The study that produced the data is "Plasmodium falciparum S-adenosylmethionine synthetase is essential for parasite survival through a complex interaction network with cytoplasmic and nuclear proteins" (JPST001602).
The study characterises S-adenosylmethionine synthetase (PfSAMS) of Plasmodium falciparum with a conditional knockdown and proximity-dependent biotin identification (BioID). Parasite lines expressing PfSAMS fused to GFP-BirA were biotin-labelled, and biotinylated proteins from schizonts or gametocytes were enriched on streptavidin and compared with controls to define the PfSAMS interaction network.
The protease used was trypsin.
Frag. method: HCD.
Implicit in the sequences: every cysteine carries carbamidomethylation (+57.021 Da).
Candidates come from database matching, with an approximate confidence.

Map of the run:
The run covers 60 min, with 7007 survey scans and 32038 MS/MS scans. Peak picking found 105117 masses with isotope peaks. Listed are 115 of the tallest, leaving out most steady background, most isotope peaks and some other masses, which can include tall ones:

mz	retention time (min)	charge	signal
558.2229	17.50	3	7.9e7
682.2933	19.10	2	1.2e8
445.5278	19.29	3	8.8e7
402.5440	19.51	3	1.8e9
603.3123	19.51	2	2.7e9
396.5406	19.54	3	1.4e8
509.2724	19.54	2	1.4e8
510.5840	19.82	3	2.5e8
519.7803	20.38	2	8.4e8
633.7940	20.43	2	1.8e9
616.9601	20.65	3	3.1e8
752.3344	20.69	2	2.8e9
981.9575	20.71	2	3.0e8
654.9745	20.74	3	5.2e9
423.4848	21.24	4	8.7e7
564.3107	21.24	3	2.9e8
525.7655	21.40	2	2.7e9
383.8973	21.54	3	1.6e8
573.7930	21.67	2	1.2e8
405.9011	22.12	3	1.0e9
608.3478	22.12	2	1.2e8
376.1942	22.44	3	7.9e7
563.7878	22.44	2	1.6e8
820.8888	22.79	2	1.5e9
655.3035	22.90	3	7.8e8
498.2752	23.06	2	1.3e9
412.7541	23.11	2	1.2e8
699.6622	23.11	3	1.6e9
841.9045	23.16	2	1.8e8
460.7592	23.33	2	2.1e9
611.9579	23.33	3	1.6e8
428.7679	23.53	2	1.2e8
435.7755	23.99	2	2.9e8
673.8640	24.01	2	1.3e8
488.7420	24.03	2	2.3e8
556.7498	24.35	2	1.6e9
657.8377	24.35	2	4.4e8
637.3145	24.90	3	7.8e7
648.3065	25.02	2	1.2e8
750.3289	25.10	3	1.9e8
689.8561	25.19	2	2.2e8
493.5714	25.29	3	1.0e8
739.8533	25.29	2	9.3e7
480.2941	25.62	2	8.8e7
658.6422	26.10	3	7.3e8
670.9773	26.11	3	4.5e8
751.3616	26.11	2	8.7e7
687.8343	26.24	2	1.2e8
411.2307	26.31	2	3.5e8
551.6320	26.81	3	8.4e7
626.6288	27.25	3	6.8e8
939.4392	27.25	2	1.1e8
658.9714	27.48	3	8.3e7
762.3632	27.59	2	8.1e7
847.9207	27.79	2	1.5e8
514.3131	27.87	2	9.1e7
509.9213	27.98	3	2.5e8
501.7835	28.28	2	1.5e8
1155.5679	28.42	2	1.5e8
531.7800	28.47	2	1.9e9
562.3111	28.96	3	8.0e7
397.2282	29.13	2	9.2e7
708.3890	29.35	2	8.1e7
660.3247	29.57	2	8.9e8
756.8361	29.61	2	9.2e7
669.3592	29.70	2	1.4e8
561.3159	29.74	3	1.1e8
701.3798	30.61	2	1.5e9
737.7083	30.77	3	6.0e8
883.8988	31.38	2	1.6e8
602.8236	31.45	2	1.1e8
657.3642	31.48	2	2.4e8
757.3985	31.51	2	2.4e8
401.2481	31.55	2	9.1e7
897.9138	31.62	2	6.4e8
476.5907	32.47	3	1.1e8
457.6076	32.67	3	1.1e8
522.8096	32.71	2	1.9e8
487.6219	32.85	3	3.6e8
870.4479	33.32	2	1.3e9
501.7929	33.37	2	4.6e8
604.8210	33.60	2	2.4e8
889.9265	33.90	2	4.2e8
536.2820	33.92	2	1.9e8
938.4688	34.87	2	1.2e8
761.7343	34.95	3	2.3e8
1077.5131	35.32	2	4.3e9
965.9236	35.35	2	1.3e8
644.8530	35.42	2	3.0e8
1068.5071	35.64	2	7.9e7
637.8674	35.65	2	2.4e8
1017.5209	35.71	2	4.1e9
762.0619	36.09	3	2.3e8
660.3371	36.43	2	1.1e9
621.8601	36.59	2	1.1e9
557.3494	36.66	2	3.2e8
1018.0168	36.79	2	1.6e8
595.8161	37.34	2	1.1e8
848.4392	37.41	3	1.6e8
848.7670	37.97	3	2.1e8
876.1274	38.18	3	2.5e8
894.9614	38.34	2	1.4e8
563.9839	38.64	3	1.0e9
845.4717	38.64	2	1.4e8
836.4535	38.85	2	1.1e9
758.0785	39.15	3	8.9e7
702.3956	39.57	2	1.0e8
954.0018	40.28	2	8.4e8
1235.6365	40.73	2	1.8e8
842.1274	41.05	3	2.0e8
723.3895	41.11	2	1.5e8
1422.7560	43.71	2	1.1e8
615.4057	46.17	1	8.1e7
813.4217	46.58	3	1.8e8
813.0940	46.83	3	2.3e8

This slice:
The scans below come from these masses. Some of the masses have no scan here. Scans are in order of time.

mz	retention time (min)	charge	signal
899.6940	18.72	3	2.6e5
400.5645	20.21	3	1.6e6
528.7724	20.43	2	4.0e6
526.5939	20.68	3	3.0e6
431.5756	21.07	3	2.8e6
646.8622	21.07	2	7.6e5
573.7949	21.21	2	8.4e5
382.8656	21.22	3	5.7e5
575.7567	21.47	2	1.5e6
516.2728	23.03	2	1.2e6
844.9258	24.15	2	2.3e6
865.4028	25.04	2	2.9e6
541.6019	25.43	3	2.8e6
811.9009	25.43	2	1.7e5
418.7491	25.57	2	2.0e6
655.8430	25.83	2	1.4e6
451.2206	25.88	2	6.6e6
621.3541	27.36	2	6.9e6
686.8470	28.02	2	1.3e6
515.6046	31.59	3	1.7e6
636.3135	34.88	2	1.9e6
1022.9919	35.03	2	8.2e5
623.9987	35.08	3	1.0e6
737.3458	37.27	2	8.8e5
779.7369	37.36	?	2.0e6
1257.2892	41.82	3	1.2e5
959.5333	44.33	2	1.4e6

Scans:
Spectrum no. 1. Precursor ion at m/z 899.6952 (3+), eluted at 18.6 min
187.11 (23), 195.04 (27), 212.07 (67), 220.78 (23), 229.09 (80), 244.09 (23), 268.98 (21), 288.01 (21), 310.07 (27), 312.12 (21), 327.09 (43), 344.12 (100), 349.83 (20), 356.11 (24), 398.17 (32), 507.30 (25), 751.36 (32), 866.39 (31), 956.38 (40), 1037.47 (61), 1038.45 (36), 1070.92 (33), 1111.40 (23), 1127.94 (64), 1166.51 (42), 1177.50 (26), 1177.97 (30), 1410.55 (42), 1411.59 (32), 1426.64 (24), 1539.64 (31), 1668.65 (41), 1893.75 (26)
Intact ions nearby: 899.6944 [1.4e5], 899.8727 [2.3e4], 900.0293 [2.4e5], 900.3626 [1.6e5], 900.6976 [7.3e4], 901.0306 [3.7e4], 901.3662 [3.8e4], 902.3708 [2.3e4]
Annotated peaks: {"212.07": "b_2-NH3", "229.09": "b_2", "244.09": "int. NE", "327.09": "b_3-NH3", "344.12": "b_3", "507.30": "y_4", "751.36": "y_6", "866.39": "y_7", "956.38": "y_16^2", "1037.47": "y_9", "1127.94": "y_19^2", "1166.51": "y_10", "1177.50": "y_20^2", "1410.55": "y_12", "1539.64": "y_13", "1668.65": "y_14", "1893.75": "y_16-H2O"}
Potential peptides:
  NNDVDDINEEEDEEGNDEDTMKK | high

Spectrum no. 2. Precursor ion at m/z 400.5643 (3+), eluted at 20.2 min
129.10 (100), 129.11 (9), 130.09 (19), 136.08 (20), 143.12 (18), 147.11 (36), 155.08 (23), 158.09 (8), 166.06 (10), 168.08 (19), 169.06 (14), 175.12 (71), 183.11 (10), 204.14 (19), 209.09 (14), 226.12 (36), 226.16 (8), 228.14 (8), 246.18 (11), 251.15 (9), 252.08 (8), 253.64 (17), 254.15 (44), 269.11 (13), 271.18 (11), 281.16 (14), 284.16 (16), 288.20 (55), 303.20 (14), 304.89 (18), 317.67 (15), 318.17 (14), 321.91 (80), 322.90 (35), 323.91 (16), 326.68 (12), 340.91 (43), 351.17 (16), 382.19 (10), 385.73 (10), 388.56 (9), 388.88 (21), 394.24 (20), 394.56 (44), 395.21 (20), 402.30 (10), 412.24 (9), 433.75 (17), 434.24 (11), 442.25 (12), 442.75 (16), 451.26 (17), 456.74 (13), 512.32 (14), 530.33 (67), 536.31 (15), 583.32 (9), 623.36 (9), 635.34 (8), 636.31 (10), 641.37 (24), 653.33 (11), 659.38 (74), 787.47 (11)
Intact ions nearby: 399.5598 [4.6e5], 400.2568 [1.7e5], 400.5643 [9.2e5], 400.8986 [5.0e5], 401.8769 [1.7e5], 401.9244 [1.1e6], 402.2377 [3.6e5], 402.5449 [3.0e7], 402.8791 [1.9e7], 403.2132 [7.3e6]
Annotated peaks: {"129.11": "immonium R", "158.09": "a_2", "168.08": "b_2-H2O", "169.06": "b_2-NH3", "175.12": "y_1", "271.18": "a_3", "281.16": "b_3-H2O", "288.20": "y_2", "326.68": "b_6-H2O^2", "385.73": "y_6-NH3^2", "394.24": "y_6^2", "394.56": "prec-H2O^3", "442.25": "y_7-H2O^2", "442.75": "y_7-NH3^2", "451.26": "y_7^2", "456.74": "b_8^2", "512.32": "y_4-H2O", "530.33": "y_4", "536.31": "y_9^2", "641.37": "y_5-H2O", "653.33": "b_6-NH3", "659.38": "y_5", "787.47": "y_6"}
Potential peptides:
  QGLNKEELIR | high

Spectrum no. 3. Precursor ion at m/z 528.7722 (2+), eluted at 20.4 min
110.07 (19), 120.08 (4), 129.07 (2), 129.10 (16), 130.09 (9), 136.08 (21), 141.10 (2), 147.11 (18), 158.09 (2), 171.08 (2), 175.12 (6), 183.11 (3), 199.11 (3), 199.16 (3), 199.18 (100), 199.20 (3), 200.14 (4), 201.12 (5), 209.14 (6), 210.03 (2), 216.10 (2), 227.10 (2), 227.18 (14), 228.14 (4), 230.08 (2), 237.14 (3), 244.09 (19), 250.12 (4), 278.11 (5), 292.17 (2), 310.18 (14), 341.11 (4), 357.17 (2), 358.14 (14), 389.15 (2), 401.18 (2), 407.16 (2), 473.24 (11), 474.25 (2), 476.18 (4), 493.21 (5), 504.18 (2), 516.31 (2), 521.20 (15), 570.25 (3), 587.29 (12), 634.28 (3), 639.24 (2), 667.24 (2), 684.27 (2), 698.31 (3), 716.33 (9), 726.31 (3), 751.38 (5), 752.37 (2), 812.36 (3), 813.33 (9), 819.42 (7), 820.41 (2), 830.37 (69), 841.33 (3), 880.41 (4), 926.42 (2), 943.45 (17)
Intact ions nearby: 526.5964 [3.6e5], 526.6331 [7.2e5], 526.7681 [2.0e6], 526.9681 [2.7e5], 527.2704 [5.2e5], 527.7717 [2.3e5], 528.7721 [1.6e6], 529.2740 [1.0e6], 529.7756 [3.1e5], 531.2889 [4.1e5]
Annotated peaks: {"129.10": "y_1-H2O", "130.09": "y_1-NH3", "136.08": "immonium Y", "147.11": "y_1", "199.18": "a_2", "200.14": "int. IN-CO", "216.10": "int. NE-CO", "227.18": "b_2", "228.14": "int. IN", "244.09": "int. NE", "250.12": "int. NY-CO", "278.11": "int. NY", "292.17": "y_2-H2O", "310.18": "y_2", "358.14": "int. NEN", "389.15": "int. ENY-H2O", "407.16": "int. ENY", "473.24": "y_3", "521.20": "int. NENY", "570.25": "y_4-NH3", "587.29": "y_4", "698.31": "y_5-H2O", "716.33": "y_5", "812.36": "y_6-H2O", "813.33": "y_6-NH3", "830.37": "y_6", "926.42": "y_7-NH3", "943.45": "y_7"}
Potential peptides:
  LINENYYK | high

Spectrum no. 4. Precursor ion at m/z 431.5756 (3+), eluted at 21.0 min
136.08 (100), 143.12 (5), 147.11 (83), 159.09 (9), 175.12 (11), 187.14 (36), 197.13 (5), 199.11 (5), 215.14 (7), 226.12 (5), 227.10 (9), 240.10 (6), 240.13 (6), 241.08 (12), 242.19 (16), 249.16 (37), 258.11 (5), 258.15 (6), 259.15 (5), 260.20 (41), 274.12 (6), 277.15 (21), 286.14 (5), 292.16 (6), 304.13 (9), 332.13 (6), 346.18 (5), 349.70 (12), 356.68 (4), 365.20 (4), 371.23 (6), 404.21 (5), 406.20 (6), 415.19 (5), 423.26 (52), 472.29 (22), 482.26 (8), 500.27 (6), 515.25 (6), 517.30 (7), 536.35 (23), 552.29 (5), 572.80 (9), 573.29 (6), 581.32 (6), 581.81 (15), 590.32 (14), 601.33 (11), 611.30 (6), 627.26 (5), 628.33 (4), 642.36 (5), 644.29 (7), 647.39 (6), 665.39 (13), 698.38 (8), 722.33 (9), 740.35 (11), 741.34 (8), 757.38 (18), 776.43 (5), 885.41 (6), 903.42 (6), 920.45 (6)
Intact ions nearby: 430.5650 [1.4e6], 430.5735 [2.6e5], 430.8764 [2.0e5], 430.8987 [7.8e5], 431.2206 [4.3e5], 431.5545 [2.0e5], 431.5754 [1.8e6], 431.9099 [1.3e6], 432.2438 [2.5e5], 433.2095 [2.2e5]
Annotated peaks: {"136.08": "immonium Y", "147.11": "y_1", "240.10": "int. EQ-H2O", "240.13": "int. KE-H2O", "242.19": "b_2", "249.16": "int. IY-CO", "258.11": "int. EQ", "258.15": "int. KE", "260.20": "y_2", "277.15": "int. IY", "371.23": "b_3", "423.26": "y_3", "482.26": "b_4-H2O", "500.27": "b_4", "515.25": "int. KEEQ", "536.35": "y_4", "581.32": "y_9-H2O^2", "581.81": "y_9-NH3^2", "590.32": "y_9^2", "611.30": "b_5-NH3", "628.33": "b_5", "647.39": "y_5-H2O", "665.39": "y_5", "740.35": "b_6-NH3", "757.38": "b_6", "776.43": "y_6-NH3"}
Potential peptides:
  LKEEQEIYIK | high

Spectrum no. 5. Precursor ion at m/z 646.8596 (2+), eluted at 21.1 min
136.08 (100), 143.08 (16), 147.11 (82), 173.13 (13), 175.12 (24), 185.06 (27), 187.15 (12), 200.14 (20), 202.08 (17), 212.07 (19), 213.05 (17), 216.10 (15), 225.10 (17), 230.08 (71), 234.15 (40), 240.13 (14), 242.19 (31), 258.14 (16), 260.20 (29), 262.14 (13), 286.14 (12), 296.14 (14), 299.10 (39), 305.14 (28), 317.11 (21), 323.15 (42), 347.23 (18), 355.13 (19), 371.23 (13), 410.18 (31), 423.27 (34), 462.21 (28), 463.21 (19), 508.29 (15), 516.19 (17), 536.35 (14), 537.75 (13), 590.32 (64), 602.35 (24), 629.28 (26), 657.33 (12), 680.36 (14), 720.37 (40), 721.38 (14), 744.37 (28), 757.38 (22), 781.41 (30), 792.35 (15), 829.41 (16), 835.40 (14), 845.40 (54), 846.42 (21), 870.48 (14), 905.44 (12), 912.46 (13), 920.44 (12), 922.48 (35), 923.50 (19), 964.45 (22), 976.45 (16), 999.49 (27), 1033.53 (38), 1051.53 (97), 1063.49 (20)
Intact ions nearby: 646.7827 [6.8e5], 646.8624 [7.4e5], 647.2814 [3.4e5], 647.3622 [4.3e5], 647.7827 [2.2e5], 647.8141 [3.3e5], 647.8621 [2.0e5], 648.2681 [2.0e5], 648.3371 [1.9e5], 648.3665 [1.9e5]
The same neutral mass as scan 4, in a different charge state and at about the same time. The peaks in common include scan 4's b_2, b_3, b_6, y_1, y_2, y_3, y_4 and y_9^2.
Annotated peaks: {"136.08": "immonium Y", "147.11": "y_1", "242.19": "b_2", "260.20": "y_2", "371.23": "b_3", "423.27": "y_3", "516.19": "int. EEQE", "536.35": "y_4", "590.32": "y_9^2", "757.38": "b_6", "922.48": "y_7", "1033.53": "b_8", "1051.53": "y_8"}
Potential peptides:
  LKEEQEIYIK | high

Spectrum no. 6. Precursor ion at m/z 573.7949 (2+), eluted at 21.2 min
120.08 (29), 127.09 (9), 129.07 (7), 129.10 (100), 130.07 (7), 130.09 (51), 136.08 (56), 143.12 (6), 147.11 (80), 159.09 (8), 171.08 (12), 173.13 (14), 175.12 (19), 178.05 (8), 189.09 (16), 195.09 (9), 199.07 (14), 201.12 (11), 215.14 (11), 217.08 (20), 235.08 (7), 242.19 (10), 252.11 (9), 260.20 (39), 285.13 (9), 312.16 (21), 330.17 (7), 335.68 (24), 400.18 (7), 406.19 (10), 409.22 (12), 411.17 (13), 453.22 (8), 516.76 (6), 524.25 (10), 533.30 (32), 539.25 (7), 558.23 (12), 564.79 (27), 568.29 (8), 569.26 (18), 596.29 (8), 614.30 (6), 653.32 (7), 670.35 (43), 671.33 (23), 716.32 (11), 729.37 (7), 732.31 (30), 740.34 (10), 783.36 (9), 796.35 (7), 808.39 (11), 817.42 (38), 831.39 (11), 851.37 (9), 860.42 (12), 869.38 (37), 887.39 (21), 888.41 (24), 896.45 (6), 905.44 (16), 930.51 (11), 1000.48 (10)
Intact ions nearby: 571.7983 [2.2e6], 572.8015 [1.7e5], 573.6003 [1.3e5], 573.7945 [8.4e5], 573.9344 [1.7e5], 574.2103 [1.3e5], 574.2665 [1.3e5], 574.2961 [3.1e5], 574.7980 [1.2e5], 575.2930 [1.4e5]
Annotated peaks: {"120.08": "immonium F", "129.10": "y_1-H2O", "130.09": "y_1-NH3", "147.11": "y_1", "173.13": "int. SI-CO", "189.09": "a_2", "195.09": "int. HG", "199.07": "b_2-H2O", "201.12": "int. SI", "217.08": "b_2", "242.19": "y_2-H2O", "260.20": "y_2", "285.13": "int. FH", "312.16": "b_3-H2O", "330.17": "b_3", "335.68": "y_6^2", "409.22": "y_7^2", "411.17": "int. HGSE", "533.30": "y_5", "564.79": "prec-H2O^2", "596.29": "b_5-H2O", "614.30": "b_5", "670.35": "y_6", "740.34": "b_7-H2O", "817.42": "y_7", "869.38": "b_8-H2O", "887.39": "b_8", "930.51": "y_8", "1000.48": "b_9"}
Potential peptides:
  ESIFHGSEIK | high

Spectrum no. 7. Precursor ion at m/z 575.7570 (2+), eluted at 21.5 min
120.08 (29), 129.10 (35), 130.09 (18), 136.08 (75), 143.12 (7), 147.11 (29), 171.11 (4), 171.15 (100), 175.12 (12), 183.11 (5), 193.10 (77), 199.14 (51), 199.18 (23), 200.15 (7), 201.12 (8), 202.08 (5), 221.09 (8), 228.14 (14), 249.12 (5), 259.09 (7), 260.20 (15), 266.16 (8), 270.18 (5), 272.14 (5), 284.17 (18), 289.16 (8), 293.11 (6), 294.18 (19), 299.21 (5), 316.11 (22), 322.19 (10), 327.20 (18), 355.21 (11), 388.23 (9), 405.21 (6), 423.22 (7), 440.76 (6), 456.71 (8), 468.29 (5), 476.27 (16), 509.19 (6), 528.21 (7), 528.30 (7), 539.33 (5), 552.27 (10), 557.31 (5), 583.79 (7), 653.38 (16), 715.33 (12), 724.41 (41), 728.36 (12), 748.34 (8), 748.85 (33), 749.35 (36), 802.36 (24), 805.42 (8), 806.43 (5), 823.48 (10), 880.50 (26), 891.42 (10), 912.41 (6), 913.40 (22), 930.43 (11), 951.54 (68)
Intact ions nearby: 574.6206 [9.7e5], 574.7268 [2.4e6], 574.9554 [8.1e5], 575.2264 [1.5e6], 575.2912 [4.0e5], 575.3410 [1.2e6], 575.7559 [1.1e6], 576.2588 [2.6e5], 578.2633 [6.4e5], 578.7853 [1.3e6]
Annotated peaks: {"120.08": "immonium F", "129.10": "y_1-H2O", "130.09": "y_1-NH3", "136.08": "immonium Y", "147.11": "y_1", "193.10": "a_2", "221.09": "b_2", "294.18": "y_2", "405.21": "y_3-H2O", "423.22": "y_3", "456.71": "y_7-H2O^2", "552.27": "y_4", "715.33": "y_5", "802.36": "y_6", "912.41": "y_7-H2O", "913.40": "y_7-NH3", "930.43": "y_7"}
Potential peptides:
  GYQSYEEFK | high
Further peaks fit a co-eluting peptide: VVAGVANALAHK, 2+, precursor 575.34. Ions: b_2 199.14, b_3 270.18, y_2 284.17, b_4 327.20, y_3 355.21, y_4 468.29, y_5 539.33, y_6 653.38, y_7 724.41, y_8 823.48, y_9 880.50, y_10 951.54

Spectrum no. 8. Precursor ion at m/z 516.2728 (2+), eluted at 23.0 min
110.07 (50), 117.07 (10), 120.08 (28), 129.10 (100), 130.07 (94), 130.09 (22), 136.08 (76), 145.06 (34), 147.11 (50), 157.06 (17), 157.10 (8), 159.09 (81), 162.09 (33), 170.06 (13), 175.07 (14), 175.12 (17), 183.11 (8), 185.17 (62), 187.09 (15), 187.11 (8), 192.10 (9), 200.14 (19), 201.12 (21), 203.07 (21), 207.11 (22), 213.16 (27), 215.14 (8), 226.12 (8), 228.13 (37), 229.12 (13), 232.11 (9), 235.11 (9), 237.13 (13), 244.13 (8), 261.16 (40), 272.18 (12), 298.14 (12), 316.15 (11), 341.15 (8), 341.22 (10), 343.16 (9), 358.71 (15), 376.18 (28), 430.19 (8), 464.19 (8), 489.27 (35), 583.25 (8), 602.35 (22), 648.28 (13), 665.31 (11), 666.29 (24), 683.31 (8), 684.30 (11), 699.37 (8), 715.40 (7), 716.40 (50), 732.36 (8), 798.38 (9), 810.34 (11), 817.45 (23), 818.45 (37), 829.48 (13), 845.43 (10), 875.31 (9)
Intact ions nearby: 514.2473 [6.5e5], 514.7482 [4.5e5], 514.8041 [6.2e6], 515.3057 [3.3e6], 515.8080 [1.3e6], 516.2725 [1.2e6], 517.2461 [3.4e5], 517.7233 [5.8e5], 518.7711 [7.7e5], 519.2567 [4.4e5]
Annotated peaks: {"129.10": "y_1-H2O", "130.09": "y_1-NH3", "147.11": "y_1", "175.07": "a_2", "203.07": "b_2", "244.13": "y_2-NH3", "261.16": "y_2", "298.14": "b_3-H2O", "316.15": "b_3", "341.22": "int. INI", "343.16": "int. DIN", "358.71": "y_6^2", "376.18": "y_3", "430.19": "b_4", "489.27": "y_4", "602.35": "y_5", "699.37": "y_6-NH3", "716.40": "y_6", "829.48": "y_7"}
Potential peptides:
  SDINIIDNK | high

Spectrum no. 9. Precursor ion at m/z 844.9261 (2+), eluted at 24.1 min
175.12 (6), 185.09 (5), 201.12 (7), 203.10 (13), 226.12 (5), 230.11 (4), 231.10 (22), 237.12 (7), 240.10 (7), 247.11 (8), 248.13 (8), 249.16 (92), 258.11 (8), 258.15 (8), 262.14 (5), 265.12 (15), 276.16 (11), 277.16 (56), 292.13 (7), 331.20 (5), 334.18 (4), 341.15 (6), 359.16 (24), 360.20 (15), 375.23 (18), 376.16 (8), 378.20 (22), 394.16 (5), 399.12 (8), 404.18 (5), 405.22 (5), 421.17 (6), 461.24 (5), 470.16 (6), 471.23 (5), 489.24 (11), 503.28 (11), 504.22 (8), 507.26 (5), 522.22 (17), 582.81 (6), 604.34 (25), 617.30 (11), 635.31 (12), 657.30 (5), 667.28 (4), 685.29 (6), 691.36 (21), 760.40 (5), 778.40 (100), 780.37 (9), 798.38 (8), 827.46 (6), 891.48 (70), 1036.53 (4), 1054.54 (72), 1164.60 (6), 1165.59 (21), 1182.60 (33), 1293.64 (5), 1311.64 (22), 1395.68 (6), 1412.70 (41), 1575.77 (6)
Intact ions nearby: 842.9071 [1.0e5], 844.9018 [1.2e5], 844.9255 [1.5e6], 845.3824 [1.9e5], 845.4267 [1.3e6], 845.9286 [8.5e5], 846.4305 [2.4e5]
Annotated peaks: {"201.12": "int. IS", "203.10": "int. TE-CO", "230.11": "int. TQ", "231.10": "int. TE", "237.12": "int. YT-CO", "240.10": "int. EQ-H2O", "247.11": "int. YT-H2O", "249.16": "a_2", "258.11": "int. EQ", "258.15": "y_2-H2O", "265.12": "int. YT", "276.16": "y_2", "277.16": "b_2", "292.13": "int. QY", "341.15": "int. TEQ-H2O", "359.16": "int. TEQ", "360.20": "b_3-H2O", "375.23": "y_3", "378.20": "b_3", "394.16": "int. YTE", "404.18": "int. SSTQ", "405.22": "int. QYI", "421.17": "int. EQY", "489.24": "b_4-H2O", "522.22": "int. YTEQ", "582.81": "y_10-H2O^2", "604.34": "y_5", "617.30": "b_5-H2O", "635.31": "b_5", "691.36": "y_6", "760.40": "y_7-H2O", "778.40": "y_7", "798.38": "b_6", "891.48": "y_8", "1036.53": "y_9-H2O", "1054.54": "y_9", "1164.60": "y_10-H2O", "1165.59": "y_10-NH3", "1182.60": "y_10", "1293.64": "y_11-H2O", "1311.64": "y_11", "1395.68": "b_12-H2O", "1412.70": "y_12", "1575.77": "y_13"}
Potential peptides:
  IYTEQYISSTQVEK | high

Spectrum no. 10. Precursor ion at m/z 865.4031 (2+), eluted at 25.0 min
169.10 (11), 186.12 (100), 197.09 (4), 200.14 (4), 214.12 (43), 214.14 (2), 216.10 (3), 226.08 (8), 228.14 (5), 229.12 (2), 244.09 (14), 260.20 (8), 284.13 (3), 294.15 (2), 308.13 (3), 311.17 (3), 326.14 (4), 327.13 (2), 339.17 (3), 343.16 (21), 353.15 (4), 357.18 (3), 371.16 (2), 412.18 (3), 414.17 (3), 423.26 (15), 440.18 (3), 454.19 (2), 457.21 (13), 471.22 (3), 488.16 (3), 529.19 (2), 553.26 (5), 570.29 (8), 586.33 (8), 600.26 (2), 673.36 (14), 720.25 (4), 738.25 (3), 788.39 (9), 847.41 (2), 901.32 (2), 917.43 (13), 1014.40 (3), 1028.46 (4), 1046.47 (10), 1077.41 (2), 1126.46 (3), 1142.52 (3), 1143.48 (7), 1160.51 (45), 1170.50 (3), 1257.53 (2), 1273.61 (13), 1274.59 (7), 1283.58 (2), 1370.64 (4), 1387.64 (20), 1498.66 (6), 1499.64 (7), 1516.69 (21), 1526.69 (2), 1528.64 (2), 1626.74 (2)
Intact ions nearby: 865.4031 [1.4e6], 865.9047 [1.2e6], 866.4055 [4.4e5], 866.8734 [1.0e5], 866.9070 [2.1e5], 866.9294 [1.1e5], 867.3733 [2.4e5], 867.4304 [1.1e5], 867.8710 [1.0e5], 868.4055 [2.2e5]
Annotated peaks: {"186.12": "a_2", "197.09": "b_2-NH3", "200.14": "int. NI-CO", "214.12": "b_2", "216.10": "int. EN-CO", "226.08": "int. EN-H2O", "228.14": "int. NI", "229.12": "int. VE", "244.09": "int. EN", "260.20": "y_2", "326.14": "b_3-NH3", "339.17": "int. ENI-H2O", "343.16": "b_3", "357.18": "int. ENI", "414.17": "int. SYY", "423.26": "y_3", "440.18": "b_4-NH3", "457.21": "b_4", "471.22": "int. ENIN", "488.16": "int. NEED", "529.19": "int. DSYY", "553.26": "b_5-NH3", "570.29": "b_5", "586.33": "y_4", "673.36": "y_5", "788.39": "y_6", "917.43": "y_7", "1028.46": "y_8-H2O", "1046.47": "y_8", "1126.46": "b_10-H2O", "1142.52": "y_9-H2O", "1143.48": "y_9-NH3", "1160.51": "y_9", "1273.61": "y_10", "1387.64": "y_11", "1498.66": "y_12-H2O", "1499.64": "y_12-NH3", "1516.69": "y_12"}
Potential peptides:
  NVENINEEDSYYIK | high

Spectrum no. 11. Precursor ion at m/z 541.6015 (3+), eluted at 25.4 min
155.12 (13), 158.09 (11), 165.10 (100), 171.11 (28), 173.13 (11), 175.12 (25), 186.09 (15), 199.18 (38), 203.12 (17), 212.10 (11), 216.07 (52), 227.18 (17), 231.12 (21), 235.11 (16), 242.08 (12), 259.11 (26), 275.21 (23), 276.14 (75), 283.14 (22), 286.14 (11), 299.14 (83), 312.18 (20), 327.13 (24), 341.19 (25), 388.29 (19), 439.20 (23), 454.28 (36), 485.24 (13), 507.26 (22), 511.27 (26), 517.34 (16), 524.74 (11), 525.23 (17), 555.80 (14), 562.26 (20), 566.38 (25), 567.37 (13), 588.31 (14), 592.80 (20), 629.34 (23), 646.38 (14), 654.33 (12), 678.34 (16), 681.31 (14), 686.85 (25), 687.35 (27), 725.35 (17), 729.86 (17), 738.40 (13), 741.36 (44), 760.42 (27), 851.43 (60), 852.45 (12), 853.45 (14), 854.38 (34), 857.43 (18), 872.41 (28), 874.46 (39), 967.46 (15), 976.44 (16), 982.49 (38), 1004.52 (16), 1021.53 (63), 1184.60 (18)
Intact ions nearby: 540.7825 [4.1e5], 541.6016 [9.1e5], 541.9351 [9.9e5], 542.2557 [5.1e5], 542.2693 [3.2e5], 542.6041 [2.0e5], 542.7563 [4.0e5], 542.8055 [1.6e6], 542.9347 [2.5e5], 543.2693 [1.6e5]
Annotated peaks: {"259.11": "b_2-NH3", "275.21": "y_2", "276.14": "b_2", "388.29": "y_3", "439.20": "b_3", "511.27": "y_8^2", "517.34": "y_4", "592.80": "y_9^2", "646.38": "y_5", "729.86": "y_11-NH3^2", "760.42": "y_6", "857.43": "y_7-NH3", "874.46": "y_7", "1004.52": "y_8-NH3", "1021.53": "y_8", "1184.60": "y_9"}
Potential peptides:
  FQYYFNNEEIKK | high

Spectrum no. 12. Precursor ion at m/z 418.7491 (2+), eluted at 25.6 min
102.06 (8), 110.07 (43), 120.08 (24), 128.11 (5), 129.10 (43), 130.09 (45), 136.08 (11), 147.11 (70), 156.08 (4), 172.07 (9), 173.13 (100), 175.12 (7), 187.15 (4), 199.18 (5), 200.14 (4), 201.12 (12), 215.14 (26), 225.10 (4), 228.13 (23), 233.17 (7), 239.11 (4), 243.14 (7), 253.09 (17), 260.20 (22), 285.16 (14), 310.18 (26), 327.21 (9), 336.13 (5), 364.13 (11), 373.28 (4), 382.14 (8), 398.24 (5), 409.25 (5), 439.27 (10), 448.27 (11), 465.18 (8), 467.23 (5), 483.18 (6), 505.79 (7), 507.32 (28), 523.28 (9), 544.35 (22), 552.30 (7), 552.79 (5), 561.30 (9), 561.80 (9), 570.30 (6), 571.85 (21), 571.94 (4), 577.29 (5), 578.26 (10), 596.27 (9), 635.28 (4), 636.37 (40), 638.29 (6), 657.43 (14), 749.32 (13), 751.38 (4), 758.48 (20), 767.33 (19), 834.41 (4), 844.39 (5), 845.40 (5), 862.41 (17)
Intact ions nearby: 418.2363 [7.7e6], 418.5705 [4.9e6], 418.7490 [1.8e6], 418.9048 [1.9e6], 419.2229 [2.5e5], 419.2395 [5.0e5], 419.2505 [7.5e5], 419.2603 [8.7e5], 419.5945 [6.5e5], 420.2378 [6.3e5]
Annotated peaks: {"129.10": "y_1-H2O", "130.09": "y_1-NH3", "136.08": "immonium Y", "147.11": "y_1", "173.13": "a_2", "201.12": "b_2", "310.18": "y_2", "327.21": "int. LNV", "409.25": "y_3", "523.28": "y_4", "636.37": "y_5"}
Potential peptides:
  SILNVYK | fairly high
Further peaks fit a co-eluting peptide: LEDHTIGNLIK, 3+, precursor 418.24. Ions: b_2 243.14, y_2 260.20, y_3 373.28, y_5 544.35, b_5 596.27, y_6 657.43, y_7 758.48

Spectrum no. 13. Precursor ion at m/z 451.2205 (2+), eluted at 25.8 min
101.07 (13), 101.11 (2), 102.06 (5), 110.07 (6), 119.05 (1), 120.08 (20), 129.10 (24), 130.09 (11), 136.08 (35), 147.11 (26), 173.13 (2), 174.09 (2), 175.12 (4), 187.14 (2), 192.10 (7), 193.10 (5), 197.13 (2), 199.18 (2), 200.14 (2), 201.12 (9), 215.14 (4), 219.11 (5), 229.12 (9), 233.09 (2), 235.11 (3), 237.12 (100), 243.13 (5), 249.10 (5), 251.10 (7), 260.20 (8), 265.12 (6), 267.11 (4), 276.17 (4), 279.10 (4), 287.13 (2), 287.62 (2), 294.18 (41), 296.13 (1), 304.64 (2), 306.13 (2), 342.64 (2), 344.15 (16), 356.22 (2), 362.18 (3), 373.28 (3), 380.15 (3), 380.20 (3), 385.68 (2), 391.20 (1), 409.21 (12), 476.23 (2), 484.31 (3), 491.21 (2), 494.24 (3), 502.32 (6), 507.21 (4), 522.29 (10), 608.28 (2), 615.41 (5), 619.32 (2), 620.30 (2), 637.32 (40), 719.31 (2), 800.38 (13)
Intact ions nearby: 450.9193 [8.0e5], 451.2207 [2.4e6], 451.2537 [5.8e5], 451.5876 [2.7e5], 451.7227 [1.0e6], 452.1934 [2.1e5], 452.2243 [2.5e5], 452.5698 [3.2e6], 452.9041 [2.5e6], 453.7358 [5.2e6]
Annotated peaks: {"101.11": "immonium K", "120.08": "immonium F", "129.10": "y_1-H2O", "130.09": "y_1-NH3", "136.08": "immonium Y", "147.11": "y_1", "201.12": "int. DL-CO", "229.12": "int. DL", "237.12": "a_2", "251.10": "int. YD-CO", "265.12": "b_2", "276.17": "y_2-H2O", "279.10": "int. YD", "294.18": "y_2", "344.15": "int. DLD", "380.15": "b_3", "391.20": "y_3-H2O", "409.21": "y_3", "491.21": "int. DLDF", "507.21": "int. YDLD", "522.29": "y_4", "619.32": "y_5-H2O", "637.32": "y_5", "800.38": "y_6"}
Potential peptides:
  TYDLDFK | high
Further peaks fit a co-eluting peptide: EHLNNQLEILK, 3+, precursor 450.92. Ions: y_2 260.20, b_2 267.11, y_3 373.28, b_3 380.20, b_4 494.24, y_4 502.32, b_5 608.28, y_5 615.41

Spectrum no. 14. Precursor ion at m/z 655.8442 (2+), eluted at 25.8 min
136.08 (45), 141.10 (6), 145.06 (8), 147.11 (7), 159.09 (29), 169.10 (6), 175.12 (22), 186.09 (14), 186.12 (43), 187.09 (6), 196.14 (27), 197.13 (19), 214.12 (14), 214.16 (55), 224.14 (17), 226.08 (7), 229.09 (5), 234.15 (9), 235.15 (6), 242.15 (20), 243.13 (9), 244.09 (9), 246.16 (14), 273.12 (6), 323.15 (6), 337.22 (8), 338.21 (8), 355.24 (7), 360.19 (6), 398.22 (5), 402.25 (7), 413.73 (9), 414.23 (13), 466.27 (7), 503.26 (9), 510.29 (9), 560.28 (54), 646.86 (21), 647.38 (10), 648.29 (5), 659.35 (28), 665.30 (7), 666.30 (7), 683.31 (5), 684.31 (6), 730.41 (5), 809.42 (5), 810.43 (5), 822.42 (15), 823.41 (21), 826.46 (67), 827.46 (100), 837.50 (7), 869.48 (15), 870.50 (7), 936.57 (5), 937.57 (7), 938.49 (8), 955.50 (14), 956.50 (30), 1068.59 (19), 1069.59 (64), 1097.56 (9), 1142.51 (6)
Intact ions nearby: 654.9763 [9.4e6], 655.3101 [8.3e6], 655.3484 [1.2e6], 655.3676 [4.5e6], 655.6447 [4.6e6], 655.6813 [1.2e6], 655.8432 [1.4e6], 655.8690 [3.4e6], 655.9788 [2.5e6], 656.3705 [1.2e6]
Annotated peaks: {"136.08": "immonium Y", "147.11": "y_1", "186.12": "a_2", "214.12": "b_2", "234.15": "y_2", "510.29": "y_4", "684.31": "b_6-H2O", "869.48": "y_7", "1097.56": "y_9"}
Potential peptides:
  NVNNPYVYISK | fairly high
Further peaks fit a co-eluting peptide: NAHSATTWSGQYVGGAEAR, 3+, precursor 654.98. Ions: y_1 175.12, b_2 186.09, y_2 246.16, b_3 323.15, y_5 503.26, y_6 560.28, y_7 659.35, b_7 683.31, y_8 822.42

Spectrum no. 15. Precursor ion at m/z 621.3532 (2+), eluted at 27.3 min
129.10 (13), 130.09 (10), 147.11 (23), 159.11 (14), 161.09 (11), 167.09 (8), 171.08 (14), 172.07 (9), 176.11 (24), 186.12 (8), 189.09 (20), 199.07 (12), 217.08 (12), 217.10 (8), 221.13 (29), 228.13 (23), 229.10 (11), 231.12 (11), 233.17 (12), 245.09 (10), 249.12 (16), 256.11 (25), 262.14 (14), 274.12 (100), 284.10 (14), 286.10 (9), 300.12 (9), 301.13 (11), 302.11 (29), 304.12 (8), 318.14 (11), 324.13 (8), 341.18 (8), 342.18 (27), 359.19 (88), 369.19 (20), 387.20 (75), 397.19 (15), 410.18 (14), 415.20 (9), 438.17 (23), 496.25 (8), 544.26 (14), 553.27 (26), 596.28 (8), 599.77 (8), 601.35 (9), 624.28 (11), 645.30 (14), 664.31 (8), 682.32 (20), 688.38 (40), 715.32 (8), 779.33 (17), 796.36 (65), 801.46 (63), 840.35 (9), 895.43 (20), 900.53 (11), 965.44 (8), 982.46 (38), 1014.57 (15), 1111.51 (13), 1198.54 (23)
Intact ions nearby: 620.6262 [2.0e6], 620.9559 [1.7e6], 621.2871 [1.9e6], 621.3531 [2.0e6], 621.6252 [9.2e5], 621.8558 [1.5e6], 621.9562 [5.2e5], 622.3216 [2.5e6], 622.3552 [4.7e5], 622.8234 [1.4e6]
Annotated peaks: {"228.13": "b_2", "342.18": "b_3", "688.38": "y_7", "801.46": "y_8", "900.53": "y_9", "1014.57": "y_10"}
Potential peptides:
  LNNVLSAVQGAR | fairly high

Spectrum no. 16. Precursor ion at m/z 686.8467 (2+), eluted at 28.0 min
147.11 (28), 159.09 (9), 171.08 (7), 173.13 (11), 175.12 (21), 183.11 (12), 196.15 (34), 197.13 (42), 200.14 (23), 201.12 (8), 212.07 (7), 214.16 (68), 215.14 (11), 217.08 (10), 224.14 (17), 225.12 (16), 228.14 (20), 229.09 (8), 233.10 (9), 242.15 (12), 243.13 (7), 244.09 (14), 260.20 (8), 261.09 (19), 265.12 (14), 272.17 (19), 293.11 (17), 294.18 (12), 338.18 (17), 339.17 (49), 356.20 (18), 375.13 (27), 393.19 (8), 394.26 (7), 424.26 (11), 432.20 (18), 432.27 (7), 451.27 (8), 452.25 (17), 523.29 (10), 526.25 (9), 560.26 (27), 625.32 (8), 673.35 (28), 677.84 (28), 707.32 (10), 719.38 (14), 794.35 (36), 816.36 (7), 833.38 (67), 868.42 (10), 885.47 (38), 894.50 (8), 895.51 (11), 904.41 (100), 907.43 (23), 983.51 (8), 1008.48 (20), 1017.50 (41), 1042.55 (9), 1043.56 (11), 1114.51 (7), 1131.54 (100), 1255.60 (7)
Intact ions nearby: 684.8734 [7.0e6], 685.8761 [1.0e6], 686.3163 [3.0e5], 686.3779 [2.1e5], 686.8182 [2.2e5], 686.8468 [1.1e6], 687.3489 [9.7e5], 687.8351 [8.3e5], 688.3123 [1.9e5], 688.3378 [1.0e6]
Annotated peaks: {"175.12": "y_1", "200.14": "int. IN-CO", "214.16": "a_2", "224.14": "b_2-H2O", "225.12": "b_2-NH3", "228.14": "int. IN", "242.15": "b_2", "272.17": "y_2", "338.18": "b_3-H2O", "339.17": "b_3-NH3", "356.20": "b_3", "432.20": "y_3", "451.27": "b_4-H2O", "452.25": "b_4-NH3", "523.29": "b_5-NH3", "560.26": "y_4", "673.35": "y_5", "677.84": "prec-H2O^2", "816.36": "y_6-NH3", "833.38": "y_6", "904.41": "y_7", "1017.50": "y_8", "1114.51": "y_9-NH3", "1131.54": "y_9"}
Potential peptides:
  QINLACLQCPR | high

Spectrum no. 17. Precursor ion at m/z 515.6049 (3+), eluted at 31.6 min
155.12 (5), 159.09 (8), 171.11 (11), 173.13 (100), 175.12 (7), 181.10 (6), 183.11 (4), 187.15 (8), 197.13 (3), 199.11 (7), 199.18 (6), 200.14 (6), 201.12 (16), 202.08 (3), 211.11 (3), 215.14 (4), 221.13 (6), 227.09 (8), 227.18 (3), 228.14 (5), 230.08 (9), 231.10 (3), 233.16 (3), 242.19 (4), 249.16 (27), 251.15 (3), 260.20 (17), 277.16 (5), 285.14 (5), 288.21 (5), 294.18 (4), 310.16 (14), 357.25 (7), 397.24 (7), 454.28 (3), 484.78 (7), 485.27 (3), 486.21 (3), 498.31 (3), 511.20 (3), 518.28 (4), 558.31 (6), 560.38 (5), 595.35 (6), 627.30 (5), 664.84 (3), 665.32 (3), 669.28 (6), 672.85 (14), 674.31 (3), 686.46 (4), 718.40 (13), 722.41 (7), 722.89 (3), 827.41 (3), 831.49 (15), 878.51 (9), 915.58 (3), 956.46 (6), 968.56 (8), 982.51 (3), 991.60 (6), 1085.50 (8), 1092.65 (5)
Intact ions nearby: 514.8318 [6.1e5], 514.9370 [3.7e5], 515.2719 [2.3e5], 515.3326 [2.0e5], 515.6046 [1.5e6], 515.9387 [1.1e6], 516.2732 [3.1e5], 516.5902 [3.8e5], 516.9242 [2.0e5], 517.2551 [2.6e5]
Annotated peaks: {"173.13": "a_2", "183.11": "b_2-H2O", "201.12": "b_2", "202.08": "int. ND-CO", "230.08": "int. ND", "242.19": "y_2-H2O", "251.15": "int. HL", "260.20": "y_2", "285.14": "int. FH", "484.78": "y_8^2", "518.28": "y_4", "558.31": "y_9^2", "672.85": "y_11^2", "718.40": "y_6", "827.41": "b_7", "831.49": "y_7", "968.56": "y_8"}
Potential peptides:
  TVNDFHLSLEEIK | high

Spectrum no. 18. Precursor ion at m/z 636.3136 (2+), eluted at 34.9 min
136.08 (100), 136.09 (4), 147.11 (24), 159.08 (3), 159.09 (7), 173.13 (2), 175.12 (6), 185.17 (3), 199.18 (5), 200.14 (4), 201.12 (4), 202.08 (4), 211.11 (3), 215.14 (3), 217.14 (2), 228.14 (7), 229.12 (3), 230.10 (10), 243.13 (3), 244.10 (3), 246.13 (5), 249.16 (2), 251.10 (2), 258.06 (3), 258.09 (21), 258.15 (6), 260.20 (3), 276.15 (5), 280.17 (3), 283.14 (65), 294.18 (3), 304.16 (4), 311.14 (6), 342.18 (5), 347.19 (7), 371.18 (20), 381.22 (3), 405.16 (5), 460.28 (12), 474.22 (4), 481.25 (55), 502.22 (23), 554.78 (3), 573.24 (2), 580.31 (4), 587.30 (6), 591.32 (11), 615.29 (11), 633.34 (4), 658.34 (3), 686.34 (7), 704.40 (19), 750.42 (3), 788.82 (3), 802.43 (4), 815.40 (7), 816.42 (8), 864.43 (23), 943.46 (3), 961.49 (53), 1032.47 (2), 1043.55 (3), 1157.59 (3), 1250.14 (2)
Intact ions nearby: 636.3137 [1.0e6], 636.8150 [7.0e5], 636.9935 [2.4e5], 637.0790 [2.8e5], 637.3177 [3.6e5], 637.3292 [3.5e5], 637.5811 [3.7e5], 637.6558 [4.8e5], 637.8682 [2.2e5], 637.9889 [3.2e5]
Annotated peaks: {"136.08": "immonium Y", "147.11": "y_1", "230.10": "int. PC-CO", "258.09": "int. PC", "258.15": "y_2-H2O", "276.15": "y_2", "283.14": "a_2", "311.14": "b_2", "347.19": "y_3", "371.18": "int. PCL", "405.16": "int. FPC", "460.28": "y_4", "481.25": "y_8^2", "502.22": "int. PCLM", "554.78": "y_9^2", "591.32": "y_5", "686.34": "int. PCLMIA", "704.40": "y_6", "864.43": "y_7", "961.49": "y_8"}
Potential peptides:
  YFPCLMIAEK | high

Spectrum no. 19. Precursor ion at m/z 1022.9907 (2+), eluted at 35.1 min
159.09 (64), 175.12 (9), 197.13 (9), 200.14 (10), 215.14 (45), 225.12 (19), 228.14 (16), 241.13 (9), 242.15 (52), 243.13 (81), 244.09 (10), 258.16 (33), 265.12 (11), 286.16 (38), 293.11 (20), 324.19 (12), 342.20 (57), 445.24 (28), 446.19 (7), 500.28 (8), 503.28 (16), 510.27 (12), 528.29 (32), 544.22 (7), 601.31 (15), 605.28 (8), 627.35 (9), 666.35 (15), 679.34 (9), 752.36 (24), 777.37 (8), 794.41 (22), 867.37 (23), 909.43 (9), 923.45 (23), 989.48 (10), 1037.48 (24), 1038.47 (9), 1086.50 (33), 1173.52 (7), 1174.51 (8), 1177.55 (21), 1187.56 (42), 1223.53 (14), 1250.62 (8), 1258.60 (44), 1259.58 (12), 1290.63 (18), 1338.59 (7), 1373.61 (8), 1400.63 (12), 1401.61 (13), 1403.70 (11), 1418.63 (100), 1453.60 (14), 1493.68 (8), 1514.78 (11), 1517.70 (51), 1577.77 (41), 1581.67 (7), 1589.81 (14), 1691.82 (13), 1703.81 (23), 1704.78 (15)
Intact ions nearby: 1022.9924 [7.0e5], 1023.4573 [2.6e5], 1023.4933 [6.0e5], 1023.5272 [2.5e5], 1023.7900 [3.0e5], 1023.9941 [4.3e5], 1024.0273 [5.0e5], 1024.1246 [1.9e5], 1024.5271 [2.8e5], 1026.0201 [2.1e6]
Annotated peaks: {"159.09": "immonium W", "215.14": "a_2", "225.12": "b_2-H2O", "243.13": "b_2", "244.09": "int. NE", "258.16": "int. VW-CO", "265.12": "int. TY", "286.16": "int. VW", "324.19": "b_3-H2O", "342.20": "b_3", "446.19": "int. WVC", "500.28": "a_4", "503.28": "y_4", "510.27": "b_4-H2O", "528.29": "b_4", "627.35": "b_5", "666.35": "y_5", "777.37": "y_6-NH3", "794.41": "y_6", "923.45": "y_7", "1086.50": "y_8", "1187.56": "y_9", "1258.60": "y_10", "1400.63": "y_11-H2O", "1401.61": "y_11-NH3", "1418.63": "y_11", "1517.70": "y_12"}
Potential peptides:
  ELVWVCATYEQYNEIK | high
Further peaks fit a co-eluting peptide: YELTPEHDGMLSIQDDGEGLDFNAMNR, 3+, precursor 1023.12. Ions: y_1 175.12, b_2 293.11, y_5 605.28, y_9 1037.48, b_12 1373.61, y_13 1453.60, y_14 1581.67

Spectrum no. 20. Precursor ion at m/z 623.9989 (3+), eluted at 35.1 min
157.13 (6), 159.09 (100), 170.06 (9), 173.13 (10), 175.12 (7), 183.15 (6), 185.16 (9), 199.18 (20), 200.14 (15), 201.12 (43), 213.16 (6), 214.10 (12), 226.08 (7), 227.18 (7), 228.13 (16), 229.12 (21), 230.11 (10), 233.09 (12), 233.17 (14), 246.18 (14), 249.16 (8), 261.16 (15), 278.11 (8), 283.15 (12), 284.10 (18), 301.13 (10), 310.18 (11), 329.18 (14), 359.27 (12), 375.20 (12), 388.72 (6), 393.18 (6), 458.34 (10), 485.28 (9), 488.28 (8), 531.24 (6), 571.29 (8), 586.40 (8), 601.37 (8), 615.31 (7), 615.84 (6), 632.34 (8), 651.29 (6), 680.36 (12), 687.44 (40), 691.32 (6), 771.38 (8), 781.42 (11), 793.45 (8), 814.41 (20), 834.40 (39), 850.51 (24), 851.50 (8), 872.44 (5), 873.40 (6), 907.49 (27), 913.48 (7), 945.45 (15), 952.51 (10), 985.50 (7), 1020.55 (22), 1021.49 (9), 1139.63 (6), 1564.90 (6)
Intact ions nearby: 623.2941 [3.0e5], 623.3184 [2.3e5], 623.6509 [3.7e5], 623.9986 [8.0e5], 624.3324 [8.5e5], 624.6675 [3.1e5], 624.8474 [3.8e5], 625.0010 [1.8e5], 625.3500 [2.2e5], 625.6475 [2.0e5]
Annotated peaks: {"159.09": "immonium W", "246.18": "y_2", "329.18": "int. TQV", "359.27": "y_3", "458.34": "y_4", "485.28": "b_4", "586.40": "y_5", "615.31": "b_5-NH3", "632.34": "b_5", "687.44": "y_6", "834.40": "b_7", "850.51": "y_7"}
Potential peptides:
  KIENFSDWYTQVIVK | high

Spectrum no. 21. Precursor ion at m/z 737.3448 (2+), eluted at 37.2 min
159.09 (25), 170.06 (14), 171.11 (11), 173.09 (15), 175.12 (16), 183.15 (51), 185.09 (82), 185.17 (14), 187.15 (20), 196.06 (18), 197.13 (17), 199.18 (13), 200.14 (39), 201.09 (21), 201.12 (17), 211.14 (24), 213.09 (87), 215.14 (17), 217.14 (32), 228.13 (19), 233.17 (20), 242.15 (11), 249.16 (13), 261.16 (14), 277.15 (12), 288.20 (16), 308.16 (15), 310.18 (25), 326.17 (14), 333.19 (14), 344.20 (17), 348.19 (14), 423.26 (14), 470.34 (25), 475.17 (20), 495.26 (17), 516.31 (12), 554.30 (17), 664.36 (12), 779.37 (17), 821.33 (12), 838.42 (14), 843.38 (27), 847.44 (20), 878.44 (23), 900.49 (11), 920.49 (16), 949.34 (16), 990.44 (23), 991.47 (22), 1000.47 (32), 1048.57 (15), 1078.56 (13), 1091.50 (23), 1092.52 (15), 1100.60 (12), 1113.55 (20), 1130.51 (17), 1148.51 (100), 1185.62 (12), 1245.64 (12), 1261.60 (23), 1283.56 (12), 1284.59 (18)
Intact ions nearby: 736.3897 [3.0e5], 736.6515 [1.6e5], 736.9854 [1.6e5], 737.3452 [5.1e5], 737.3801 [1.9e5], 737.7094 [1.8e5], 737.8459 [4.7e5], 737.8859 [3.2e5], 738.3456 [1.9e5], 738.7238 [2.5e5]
Annotated peaks: {"185.09": "a_2", "213.09": "b_2", "308.16": "b_3-H2O", "310.18": "y_2", "326.17": "b_3", "423.26": "y_3", "554.30": "y_4", "843.38": "y_6", "990.44": "y_7", "1091.50": "y_8", "1130.51": "y_9-H2O", "1148.51": "y_9", "1261.60": "y_10"}
Potential peptides:
  DPIGTFCEMLYK | high
Further peaks fit a co-eluting peptide: LTFINDYIFNSK, 2+, precursor 737.89. Ions: b_2 215.14, y_3 348.19, y_4 495.26, y_8 1000.47, y_9 1113.55

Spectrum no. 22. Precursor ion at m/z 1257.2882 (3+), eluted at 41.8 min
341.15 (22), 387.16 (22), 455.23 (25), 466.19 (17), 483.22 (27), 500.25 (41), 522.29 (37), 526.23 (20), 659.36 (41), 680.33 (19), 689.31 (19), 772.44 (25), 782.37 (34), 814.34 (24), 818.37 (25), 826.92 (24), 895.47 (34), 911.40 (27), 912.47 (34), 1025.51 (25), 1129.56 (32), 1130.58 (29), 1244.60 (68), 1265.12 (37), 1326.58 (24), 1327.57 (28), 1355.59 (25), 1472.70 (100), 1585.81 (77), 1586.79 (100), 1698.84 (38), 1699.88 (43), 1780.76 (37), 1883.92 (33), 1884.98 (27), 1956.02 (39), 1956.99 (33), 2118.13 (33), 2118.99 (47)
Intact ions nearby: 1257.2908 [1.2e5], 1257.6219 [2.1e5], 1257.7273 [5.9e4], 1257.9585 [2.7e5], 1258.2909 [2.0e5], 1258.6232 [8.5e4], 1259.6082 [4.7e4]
Annotated peaks: {"341.15": "int. NPE", "387.16": "int. SANN", "483.22": "b_5-NH3", "500.25": "b_5", "522.29": "y_4", "659.36": "y_5", "772.44": "y_6", "782.37": "b_8-NH3", "912.47": "b_9", "1129.56": "y_9", "1244.60": "y_10", "1265.12": "y_22^2", "1472.70": "y_12", "1585.81": "y_13", "1698.84": "y_14", "1883.92": "y_16"}
Potential peptides:
  ISANNLEGLNTNPENAYANAIIDIDENNIHDFIK | fairly high

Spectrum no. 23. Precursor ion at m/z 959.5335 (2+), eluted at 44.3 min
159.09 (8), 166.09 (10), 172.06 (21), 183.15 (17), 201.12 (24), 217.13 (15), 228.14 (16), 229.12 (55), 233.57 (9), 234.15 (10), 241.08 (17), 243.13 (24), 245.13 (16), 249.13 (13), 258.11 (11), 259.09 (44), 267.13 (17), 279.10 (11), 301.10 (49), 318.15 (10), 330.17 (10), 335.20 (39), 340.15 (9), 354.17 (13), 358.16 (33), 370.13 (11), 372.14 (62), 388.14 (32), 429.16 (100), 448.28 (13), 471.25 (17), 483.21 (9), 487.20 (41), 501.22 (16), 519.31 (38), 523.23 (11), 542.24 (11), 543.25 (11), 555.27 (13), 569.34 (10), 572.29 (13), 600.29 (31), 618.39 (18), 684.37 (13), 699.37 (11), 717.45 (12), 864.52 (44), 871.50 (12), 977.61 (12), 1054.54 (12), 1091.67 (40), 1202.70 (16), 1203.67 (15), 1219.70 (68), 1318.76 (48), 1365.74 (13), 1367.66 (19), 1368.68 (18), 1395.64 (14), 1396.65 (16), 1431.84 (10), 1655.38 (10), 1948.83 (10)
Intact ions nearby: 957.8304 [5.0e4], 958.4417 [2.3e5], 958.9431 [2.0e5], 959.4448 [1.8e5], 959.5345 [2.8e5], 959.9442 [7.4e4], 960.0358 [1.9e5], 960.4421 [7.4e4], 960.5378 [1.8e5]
Annotated peaks: {"201.12": "a_2", "228.14": "int. VQ", "229.12": "b_2", "234.15": "y_2", "241.08": "int. EE-H2O", "243.13": "int. EL", "259.09": "int. EE", "330.17": "a_3", "335.20": "y_3", "340.15": "b_3-H2O", "358.16": "b_3", "370.13": "int. EEE-H2O", "388.14": "int. EEE", "448.28": "y_4", "471.25": "int. EELV", "487.20": "b_4", "501.22": "int. EEEL", "519.31": "y_5", "572.29": "a_5", "600.29": "b_5", "618.39": "y_6", "699.37": "b_6", "717.45": "y_7", "864.52": "y_8", "977.61": "y_9", "1054.54": "b_9", "1091.67": "y_10", "1202.70": "y_11-NH3", "1219.70": "y_11", "1318.76": "y_12", "1431.84": "y_13"}
Potential peptides:
  VEEELVQNIFVVAITSK | high

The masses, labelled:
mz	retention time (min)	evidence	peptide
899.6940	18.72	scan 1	NNDVDDINEEEDEEGNDEDTMKK
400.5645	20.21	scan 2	QGLNKEELIR
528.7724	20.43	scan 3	LINENYYK
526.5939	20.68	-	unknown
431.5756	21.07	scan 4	LKEEQEIYIK
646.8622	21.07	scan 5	LKEEQEIYIK
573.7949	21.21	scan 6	ESIFHGSEIK
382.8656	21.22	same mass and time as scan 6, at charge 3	ESIFHGSEIK
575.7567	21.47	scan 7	GYQSYEEFK
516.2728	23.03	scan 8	SDINIIDNK
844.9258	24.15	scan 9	IYTEQYISSTQVEK
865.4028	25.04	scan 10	NVENINEEDSYYIK
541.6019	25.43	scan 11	FQYYFNNEEIKK
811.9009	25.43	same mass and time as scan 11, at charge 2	FQYYFNNEEIKK
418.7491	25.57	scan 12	SILNVYK
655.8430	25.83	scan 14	NVNNPYVYISK
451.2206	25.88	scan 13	TYDLDFK
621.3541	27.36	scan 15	LNNVLSAVQGAR
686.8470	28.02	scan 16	QINLACLQCPR
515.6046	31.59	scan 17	TVNDFHLSLEEIK
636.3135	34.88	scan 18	YFPCLMIAEK
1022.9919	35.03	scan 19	ELVWVCATYEQYNEIK
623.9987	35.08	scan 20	KIENFSDWYTQVIVK
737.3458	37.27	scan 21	DPIGTFCEMLYK
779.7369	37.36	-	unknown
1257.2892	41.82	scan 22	ISANNLEGLNTNPENAYANAIIDIDENNIHDFIK
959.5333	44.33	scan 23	VEEELVQNIFVVAITSK